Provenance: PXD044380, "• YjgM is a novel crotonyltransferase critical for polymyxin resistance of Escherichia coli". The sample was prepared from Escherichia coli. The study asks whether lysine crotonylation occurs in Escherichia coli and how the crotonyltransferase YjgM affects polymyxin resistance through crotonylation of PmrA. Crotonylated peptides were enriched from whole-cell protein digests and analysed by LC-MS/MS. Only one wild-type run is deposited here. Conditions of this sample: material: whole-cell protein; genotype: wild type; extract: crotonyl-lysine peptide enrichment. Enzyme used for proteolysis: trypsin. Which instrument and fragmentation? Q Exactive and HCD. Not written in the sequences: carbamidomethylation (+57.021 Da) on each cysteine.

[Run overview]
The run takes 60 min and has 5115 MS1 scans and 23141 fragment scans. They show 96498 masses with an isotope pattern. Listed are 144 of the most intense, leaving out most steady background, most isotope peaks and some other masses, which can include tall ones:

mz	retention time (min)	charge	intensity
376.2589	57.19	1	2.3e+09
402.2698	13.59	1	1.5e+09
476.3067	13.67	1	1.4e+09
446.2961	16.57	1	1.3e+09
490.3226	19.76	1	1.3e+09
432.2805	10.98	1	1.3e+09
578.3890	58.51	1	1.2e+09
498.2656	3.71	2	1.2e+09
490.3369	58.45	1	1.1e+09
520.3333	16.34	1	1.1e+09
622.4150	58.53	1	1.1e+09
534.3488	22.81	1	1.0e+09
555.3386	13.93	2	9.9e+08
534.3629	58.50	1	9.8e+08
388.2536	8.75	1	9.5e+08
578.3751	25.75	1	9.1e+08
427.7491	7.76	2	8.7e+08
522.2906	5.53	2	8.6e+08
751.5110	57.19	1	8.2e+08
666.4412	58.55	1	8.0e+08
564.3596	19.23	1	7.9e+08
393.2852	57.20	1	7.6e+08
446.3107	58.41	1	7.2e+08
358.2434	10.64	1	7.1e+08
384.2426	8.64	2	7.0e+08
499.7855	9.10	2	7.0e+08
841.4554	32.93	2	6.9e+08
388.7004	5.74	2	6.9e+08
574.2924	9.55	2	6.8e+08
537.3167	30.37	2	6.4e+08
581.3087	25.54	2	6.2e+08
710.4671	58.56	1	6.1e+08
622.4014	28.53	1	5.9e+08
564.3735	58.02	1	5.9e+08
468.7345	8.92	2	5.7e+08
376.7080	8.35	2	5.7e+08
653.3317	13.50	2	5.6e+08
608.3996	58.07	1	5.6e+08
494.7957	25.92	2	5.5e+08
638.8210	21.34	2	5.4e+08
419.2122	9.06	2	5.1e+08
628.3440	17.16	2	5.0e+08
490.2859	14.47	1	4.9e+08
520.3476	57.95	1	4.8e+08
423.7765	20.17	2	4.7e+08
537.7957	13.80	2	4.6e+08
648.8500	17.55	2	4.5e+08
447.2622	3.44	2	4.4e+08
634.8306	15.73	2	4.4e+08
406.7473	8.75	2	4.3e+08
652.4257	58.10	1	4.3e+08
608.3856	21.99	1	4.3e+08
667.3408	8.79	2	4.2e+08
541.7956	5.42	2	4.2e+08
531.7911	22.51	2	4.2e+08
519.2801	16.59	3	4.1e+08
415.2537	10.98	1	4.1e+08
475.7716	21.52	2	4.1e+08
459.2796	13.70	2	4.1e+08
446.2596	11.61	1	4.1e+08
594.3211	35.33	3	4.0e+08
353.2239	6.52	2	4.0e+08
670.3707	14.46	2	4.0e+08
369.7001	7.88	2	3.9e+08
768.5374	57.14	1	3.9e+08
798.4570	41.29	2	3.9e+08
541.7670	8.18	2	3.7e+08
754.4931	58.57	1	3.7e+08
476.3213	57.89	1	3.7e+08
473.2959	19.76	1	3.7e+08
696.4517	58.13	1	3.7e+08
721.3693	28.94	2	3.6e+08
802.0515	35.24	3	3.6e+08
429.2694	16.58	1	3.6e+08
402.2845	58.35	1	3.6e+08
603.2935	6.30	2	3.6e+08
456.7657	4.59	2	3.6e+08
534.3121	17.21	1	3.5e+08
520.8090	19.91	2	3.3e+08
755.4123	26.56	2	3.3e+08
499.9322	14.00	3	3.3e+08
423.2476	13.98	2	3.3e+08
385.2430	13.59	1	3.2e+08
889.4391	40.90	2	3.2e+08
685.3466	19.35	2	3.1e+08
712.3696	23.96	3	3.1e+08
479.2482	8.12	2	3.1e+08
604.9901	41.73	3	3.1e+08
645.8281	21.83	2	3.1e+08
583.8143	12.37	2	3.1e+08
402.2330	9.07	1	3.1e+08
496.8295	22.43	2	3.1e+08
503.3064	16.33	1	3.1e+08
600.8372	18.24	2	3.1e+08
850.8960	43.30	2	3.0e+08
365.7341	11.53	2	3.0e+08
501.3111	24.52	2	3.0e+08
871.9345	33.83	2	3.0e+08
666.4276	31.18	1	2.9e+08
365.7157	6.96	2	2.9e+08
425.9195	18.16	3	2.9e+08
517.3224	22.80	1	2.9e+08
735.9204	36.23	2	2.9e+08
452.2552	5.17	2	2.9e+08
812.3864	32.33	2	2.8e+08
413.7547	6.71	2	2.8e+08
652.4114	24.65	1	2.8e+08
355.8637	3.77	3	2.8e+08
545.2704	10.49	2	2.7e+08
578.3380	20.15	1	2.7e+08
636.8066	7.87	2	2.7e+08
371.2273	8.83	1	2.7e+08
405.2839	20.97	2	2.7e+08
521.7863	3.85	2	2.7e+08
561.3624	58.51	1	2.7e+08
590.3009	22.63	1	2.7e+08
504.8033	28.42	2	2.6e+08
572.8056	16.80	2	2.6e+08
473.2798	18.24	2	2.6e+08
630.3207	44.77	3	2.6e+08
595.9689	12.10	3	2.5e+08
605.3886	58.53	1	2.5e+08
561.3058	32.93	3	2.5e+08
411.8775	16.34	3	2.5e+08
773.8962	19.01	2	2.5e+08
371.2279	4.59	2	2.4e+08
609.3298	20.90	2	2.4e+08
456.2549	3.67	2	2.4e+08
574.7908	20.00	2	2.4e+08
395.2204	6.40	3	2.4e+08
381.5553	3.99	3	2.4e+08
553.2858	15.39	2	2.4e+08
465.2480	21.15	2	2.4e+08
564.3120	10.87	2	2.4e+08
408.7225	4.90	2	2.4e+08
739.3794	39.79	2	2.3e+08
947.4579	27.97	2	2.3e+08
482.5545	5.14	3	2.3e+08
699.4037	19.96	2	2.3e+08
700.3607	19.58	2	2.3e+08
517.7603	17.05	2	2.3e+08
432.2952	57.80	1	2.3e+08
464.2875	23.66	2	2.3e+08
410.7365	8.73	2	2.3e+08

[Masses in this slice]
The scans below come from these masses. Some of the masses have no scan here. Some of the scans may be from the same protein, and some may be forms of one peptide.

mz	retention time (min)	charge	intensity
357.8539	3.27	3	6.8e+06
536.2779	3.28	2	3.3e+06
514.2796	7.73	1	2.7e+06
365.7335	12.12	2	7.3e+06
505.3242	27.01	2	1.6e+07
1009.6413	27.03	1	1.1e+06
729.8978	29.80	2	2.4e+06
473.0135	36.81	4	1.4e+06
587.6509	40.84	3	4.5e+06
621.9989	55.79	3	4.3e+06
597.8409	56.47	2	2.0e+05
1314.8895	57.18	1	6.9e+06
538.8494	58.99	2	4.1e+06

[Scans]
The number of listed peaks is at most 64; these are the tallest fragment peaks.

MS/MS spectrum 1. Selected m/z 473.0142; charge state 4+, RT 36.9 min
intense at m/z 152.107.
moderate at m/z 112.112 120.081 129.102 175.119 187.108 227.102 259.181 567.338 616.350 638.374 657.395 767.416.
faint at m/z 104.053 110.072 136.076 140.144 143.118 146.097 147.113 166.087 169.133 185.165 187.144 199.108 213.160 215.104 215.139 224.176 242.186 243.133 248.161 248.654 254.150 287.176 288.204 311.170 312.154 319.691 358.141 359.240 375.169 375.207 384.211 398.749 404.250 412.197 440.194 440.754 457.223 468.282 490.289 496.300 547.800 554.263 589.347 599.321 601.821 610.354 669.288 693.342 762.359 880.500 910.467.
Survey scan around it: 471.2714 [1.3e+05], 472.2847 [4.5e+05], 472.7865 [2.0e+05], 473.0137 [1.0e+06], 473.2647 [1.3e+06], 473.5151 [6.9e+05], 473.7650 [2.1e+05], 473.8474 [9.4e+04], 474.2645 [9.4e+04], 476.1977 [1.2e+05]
Marked peaks: 767.416 (y7), 638.374 (y6), 175.119 (y1), 567.338 (y5), 110.072 (immonium H), 440.754 (y8^2+), 359.240 (y3), 496.300 (y4), 375.207 (y7-H2O^2+), 358.141 (internal PEM), 880.500 (y8), 669.288 (internal PEMK(cr)D), 248.654 (y4^2+), 384.211 (y7^2+), 104.053 (immonium M), 319.691 (y6^2+), 288.204 (y2), 547.800 (y10^2+), 242.186 (b2), 468.282 (b4), 554.263 (internal PEMK(cr)), 599.321 (b5), 910.467 (b7), 224.176 (b2-H2O), 490.289 (y9^2+)
Candidates, best first:
1. KLPEMK(cr)DVIEAAHALR, probability 99%

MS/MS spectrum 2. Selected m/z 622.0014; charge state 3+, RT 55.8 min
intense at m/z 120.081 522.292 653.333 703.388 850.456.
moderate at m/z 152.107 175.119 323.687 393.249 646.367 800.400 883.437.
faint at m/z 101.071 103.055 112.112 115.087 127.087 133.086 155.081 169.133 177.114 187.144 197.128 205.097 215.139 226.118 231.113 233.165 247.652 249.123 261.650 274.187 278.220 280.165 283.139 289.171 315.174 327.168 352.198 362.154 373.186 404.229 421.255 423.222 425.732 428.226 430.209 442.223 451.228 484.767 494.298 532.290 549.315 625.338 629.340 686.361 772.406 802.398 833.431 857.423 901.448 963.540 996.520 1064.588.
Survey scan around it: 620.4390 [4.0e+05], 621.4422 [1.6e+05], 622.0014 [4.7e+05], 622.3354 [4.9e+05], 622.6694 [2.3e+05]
Marked peaks: no assignments
Candidates, best first: not identified

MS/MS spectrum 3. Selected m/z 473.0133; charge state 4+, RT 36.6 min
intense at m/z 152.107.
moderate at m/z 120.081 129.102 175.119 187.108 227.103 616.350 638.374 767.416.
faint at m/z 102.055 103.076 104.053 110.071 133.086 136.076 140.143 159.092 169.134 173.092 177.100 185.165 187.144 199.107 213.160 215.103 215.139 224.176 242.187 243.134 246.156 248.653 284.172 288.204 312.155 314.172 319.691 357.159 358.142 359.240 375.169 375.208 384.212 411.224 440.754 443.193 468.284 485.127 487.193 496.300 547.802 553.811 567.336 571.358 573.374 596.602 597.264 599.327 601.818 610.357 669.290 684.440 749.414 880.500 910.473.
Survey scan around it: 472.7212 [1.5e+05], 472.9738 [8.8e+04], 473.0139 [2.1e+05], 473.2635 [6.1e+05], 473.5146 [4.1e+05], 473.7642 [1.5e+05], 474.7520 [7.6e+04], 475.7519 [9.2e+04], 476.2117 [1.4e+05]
The same precursor as scan 1 and at about the same time. Shared peaks include that scan's y5, y6, y6^2+, y7, y7^2+, y8, y8^2+ and y10^2+.
Marked peaks: 767.416 (y7), 638.374 (y6), 175.119 (y1), 496.300 (y4), 440.754 (y8^2+), 359.240 (y3), 567.336 (y5), 880.500 (y8), 104.053 (immonium M), 248.653 (y4^2+), 384.212 (y7^2+), 110.071 (immonium H), 375.208 (y7-H2O^2+), 358.142 (internal PEM), 669.290 (internal PEMK(cr)D), 288.204 (y2), 242.187 (b2), 547.802 (y10^2+), 319.691 (y6^2+), 102.055 (immonium E), 468.284 (b4), 910.473 (b7), 284.172 (y5^2+), 314.172 (internal IEA), 599.327 (b5), 443.193 (internal MK(cr)D), 411.224 (internal K(cr)DV), 224.176 (b2-H2O)
Candidates, best first:
1. KLPEMK(cr)DVIEAAHALR, probability 99%

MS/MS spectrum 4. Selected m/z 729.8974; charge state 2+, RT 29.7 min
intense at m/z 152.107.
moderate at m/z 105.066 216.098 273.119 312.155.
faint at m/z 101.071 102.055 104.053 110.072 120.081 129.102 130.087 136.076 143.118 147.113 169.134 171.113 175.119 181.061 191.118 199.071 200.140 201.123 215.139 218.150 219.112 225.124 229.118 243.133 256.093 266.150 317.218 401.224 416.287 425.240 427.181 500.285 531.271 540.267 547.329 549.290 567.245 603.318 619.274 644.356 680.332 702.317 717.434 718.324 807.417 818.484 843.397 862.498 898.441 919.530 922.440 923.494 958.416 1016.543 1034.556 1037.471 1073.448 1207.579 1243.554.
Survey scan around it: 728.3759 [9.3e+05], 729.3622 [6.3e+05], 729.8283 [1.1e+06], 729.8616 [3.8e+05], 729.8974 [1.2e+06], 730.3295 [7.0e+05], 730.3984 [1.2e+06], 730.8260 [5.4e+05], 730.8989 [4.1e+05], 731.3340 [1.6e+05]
Marked peaks: 218.150 (y2), 1034.556 (y10), 317.218 (y3), 147.113 (y1), 129.102 (y1-H2O), 919.530 (y9), 425.240 (b3), 717.434 (y7), 818.484 (y8), 201.123 (a2), 416.287 (y4), 130.087 (y1-NH3), 547.329 (y5), 427.181 (internal DK(cr)D), 229.118 (b2), 104.053 (immonium M), 401.224 (internal GLMV), 540.267 (b4), 200.140 (y2-H2O), 1016.543 (y10-H2O)
Candidates, best first:
1. LDK(cr)DTTGLMVVAK, probability 99%

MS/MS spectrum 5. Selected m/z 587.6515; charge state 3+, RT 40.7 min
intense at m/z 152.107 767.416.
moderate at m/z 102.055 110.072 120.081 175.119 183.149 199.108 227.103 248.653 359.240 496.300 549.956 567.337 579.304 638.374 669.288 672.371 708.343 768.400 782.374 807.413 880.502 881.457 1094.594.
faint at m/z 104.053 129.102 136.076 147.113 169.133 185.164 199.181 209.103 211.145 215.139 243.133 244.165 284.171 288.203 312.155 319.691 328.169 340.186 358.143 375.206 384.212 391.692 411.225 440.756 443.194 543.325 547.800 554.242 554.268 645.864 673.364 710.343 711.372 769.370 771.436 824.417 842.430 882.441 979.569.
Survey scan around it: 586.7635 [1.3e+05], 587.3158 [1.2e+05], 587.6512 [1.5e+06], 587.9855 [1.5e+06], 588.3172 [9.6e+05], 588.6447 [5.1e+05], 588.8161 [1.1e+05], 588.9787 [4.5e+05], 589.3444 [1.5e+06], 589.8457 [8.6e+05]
Against scan 3, the neutral mass is about 128.09 Da lighter. Recurring here: scan 3's y5^2+, y6, y6^2+, y7, y7^2+, y8, y8^2+ and y10^2+. Moved by the same mass: that scan's b4 to 340.186 (b3 here), b7 to 782.374 (b6 here).
Marked peaks: 767.416 (y7), 638.374 (y6), 496.300 (y4), 549.956 (y14^3+), 248.653 (y4^2+), 175.119 (y1), 880.502 (y8), 359.240 (y3), 567.337 (y5), 227.103 (internal PE), 669.288 (internal PEMK(cr)D), 110.072 (immonium H), 1094.594 (y10), 102.055 (immonium E), 782.374 (b6), 199.108 (internal PE-CO), 183.149 (a2), 312.155 (internal K(cr)D), 211.145 (b2), 319.691 (y6^2+), 443.194 (internal MK(cr)D), 243.133 (internal IE), 979.569 (y9), 645.864 (y11^2+), 340.186 (b3), 288.203 (y2), 554.268 (internal PEMK(cr)), 440.756 (y8^2+), 104.053 (immonium M), 328.169 (internal MK(cr)), 284.171 (y5^2+), 209.103 (internal AH), 384.212 (y7^2+), 375.206 (y7-H2O^2+), 391.692 (b6^2+), 215.139 (internal IE-CO), 411.225 (internal K(cr)DV), 547.800 (y10^2+), 358.143 (internal PEM)
Candidates, best first:
1. LPEMK(cr)DVIEAAHALR, probability 99%

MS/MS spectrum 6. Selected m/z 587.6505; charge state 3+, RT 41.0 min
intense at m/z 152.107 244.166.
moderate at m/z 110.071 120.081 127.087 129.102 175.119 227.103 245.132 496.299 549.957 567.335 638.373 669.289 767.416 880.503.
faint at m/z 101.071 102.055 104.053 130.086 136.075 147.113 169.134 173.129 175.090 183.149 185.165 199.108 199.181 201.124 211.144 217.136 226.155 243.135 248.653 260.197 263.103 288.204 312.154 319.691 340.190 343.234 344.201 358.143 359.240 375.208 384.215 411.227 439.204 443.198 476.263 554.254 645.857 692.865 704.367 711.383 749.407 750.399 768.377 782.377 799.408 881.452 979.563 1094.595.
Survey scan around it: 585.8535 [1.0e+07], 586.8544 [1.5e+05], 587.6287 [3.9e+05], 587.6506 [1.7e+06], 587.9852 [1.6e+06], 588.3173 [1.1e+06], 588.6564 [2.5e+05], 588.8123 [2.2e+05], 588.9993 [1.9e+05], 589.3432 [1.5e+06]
The same precursor as scan 5 and at about the same time. The peaks in common include that scan's y6^2+, y7, y7^2+, y8, y9, y10, y11^2+ and y14^3+.
Marked peaks: 767.416 (y7), 638.373 (y6), 496.299 (y4), 549.957 (y14^3+), 567.335 (y5), 175.119 (y1), 880.503 (y8), 110.071 (immonium H), 669.289 (internal PEMK(cr)D), 359.240 (y3), 248.653 (y4^2+), 102.055 (immonium E), 881.452 (b7), 183.149 (a2), 782.377 (b6), 1094.595 (y10), 319.691 (y6^2+), 104.053 (immonium M), 211.144 (b2), 645.857 (y11^2+), 411.227 (internal K(cr)DV), 375.208 (y7-H2O^2+), 340.190 (b3), 749.407 (y7-H2O), 443.198 (internal MK(cr)D), 711.383 (y12^2+), 288.204 (y2), 384.215 (y7^2+), 358.143 (internal PEM), 979.563 (y9)
Candidates, best first:
1. LPEMK(cr)DVIEAAHALR, probability 99%

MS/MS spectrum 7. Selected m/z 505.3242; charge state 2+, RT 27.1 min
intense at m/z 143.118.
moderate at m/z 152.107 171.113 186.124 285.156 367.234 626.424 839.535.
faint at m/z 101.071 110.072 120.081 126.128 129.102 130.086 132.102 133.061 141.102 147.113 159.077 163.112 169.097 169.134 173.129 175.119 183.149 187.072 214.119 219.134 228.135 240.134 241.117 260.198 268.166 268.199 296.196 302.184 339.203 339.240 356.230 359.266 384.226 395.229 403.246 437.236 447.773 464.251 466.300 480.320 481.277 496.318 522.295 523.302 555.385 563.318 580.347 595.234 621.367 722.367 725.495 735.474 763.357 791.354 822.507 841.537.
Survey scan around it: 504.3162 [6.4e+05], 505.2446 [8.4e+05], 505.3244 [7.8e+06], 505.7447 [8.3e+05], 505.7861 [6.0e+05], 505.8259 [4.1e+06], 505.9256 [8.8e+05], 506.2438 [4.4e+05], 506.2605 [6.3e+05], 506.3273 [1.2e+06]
Marked peaks: 143.118 (a2), 626.424 (y5), 839.535 (y7), 171.113 (b2), 285.156 (b3), 367.234 (internal VAK(cr)), 186.124 (internal NV-CO), 268.166 (internal AK(cr)), 147.113 (y1), 725.495 (y6), 481.277 (internal NVAK(cr)), 555.385 (y4), 359.266 (y3), 260.198 (y2), 129.102 (y1-H2O), 822.507 (y7-NH3), 214.119 (internal NV), 130.086 (y1-NH3), 296.196 (internal K(cr)V), 496.318 (prec-H2O^2+), 356.230 (a4), 466.300 (internal VAK(cr)V), 384.226 (b4), 480.320 (internal AK(cr)VL), 228.135 (internal IN)
Candidates, best first:
1. GINVAK(cr)VLK, probability 99%

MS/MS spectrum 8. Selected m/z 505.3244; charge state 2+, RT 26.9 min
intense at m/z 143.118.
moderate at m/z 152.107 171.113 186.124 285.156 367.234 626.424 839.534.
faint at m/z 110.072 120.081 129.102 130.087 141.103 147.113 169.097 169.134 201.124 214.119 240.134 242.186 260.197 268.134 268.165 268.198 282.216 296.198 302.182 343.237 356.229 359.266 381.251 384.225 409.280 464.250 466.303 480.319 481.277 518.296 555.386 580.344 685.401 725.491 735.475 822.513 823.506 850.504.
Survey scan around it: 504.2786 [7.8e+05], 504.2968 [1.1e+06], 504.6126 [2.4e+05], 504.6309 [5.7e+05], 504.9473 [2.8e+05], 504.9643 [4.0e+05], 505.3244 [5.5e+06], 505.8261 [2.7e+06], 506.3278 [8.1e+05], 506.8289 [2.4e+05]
The same precursor as scan 7 and at about the same time. The peaks in common include scan 7's b4, y1, y2, y3, y4, y5, y6 and y7.
Marked peaks: 143.118 (a2), 626.424 (y5), 839.534 (y7), 171.113 (b2), 367.234 (internal VAK(cr)), 285.156 (b3), 186.124 (internal NV-CO), 268.165 (internal AK(cr)), 481.277 (internal NVAK(cr)), 555.386 (y4), 725.491 (y6), 147.113 (y1), 129.102 (y1-H2O), 260.197 (y2), 359.266 (y3), 214.119 (internal NV), 130.087 (y1-NH3), 822.513 (y7-NH3), 356.229 (a4), 384.225 (b4), 480.319 (internal AK(cr)VL), 466.303 (internal VAK(cr)V), 296.198 (internal K(cr)V), 409.280 (internal K(cr)VL), 242.186 (y2-H2O)
Candidates, best first:
1. GINVAK(cr)VLK, probability 99%

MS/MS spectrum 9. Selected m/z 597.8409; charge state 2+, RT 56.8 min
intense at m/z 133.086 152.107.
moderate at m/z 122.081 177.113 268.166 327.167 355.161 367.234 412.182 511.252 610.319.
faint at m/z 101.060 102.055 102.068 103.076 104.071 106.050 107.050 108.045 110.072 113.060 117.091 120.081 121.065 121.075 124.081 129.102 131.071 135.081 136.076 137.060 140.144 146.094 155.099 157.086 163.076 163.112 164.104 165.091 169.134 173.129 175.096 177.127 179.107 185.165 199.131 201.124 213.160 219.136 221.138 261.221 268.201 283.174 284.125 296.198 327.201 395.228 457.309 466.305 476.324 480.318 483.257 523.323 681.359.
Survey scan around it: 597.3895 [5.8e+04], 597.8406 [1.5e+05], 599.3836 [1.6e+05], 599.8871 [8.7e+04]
Marked peaks: no assignments
Candidates, best first: no confident match

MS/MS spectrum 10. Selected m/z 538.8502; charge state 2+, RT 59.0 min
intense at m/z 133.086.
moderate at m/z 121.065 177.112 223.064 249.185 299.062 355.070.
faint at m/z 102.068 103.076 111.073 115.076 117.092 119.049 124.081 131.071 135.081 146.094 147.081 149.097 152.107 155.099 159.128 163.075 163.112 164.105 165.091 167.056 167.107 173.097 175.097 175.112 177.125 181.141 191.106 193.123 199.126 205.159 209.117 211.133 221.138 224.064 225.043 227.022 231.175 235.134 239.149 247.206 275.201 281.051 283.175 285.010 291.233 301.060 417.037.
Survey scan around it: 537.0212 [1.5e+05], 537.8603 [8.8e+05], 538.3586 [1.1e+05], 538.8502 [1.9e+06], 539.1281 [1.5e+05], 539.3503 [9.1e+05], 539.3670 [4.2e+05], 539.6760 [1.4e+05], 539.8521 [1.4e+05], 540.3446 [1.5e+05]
Marked peaks: no assignments
Candidates, best first: no confident match

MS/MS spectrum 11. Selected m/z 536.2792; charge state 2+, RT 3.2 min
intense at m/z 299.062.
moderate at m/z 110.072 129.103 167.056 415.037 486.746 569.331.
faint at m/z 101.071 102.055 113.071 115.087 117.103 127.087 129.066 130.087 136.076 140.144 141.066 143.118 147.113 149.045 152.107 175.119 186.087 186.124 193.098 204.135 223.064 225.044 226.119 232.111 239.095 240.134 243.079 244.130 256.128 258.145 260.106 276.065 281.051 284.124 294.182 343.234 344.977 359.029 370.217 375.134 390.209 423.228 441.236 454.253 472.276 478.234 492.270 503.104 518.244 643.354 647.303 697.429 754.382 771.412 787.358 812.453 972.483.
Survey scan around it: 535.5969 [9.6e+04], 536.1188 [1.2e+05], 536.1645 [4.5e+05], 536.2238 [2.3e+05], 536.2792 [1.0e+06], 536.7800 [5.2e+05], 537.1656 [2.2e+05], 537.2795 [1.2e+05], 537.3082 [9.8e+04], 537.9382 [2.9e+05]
Marked peaks: 486.746 (y7^2+), 129.103 (y1-H2O), 569.331 (y4), 812.453 (y6), 147.113 (y1), 972.483 (y7), 697.429 (y5), 130.087 (y1-NH3), 260.106 (b2), 102.055 (immonium E), 478.234 (y7-NH3^2+), 258.145 (y2-H2O), 232.111 (a2), 375.134 (b3), 472.276 (y3)
Candidates, best first:
1. VCDKPK(cr)EK, probability 99%

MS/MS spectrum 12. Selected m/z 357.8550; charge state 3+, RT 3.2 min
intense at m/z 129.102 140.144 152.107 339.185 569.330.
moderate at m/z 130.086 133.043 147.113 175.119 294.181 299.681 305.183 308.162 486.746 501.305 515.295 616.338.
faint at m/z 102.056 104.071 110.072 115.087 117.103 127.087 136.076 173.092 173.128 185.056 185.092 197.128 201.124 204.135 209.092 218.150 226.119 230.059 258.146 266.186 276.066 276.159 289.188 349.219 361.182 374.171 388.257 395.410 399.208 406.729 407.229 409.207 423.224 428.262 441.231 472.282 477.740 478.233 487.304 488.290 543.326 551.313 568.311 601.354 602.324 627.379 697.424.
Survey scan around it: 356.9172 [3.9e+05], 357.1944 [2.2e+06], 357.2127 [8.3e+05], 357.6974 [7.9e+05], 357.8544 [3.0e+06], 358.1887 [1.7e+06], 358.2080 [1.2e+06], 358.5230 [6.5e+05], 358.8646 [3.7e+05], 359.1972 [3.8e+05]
Same neutral mass as scan 11, at another charge and at about the same time. Recurring here: that scan's y1, y3, y4, y5 and y7^2+.
Marked peaks: 129.102 (y1-H2O), 569.330 (y4), 147.113 (y1), 130.086 (y1-NH3), 486.746 (y7^2+), 133.043 (immonium C(cam)), 472.282 (y3), 478.233 (y7-NH3^2+), 423.224 (internal PK(cr)E), 477.740 (y7-H2O^2+), 258.146 (y2-H2O), 102.056 (immonium E), 697.424 (y5), 406.729 (y6^2+), 276.159 (y2), 349.219 (y5^2+), 551.313 (y4-H2O)
Candidates, best first:
1. VCDKPK(cr)EK, probability 99%

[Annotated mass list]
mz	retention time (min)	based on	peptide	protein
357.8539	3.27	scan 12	VCDKPK(cr)EK	rluD
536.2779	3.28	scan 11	VCDKPK(cr)EK	rluD
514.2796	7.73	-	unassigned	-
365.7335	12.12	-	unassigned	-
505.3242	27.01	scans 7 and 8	GINVAK(cr)VLK	fruK
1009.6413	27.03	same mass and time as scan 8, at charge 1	GINVAK(cr)VLK	fruK
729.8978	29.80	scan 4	LDK(cr)DTTGLMVVAK	rluD
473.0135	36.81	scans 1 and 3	KLPEMK(cr)DVIEAAHALR	fruK
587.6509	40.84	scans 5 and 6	LPEMK(cr)DVIEAAHALR	fruK
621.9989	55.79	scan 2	unassigned	-
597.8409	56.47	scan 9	unassigned	-
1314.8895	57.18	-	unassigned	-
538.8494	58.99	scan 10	unassigned	-

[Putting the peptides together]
- Scans 1, 3, 5, 6, 7 and 8: 3 peptides of 1-phosphofructokinase (fruK, P0AEX1). These scans cover residues 42-50 and 198-213 of its 312 residues.
- Scans 4, 11 and 12: 2 peptides of Ribosomal large subunit pseudouridine synthase D (rluD, P33643). These scans cover residues 51-58 and 138-150 of its 326 residues.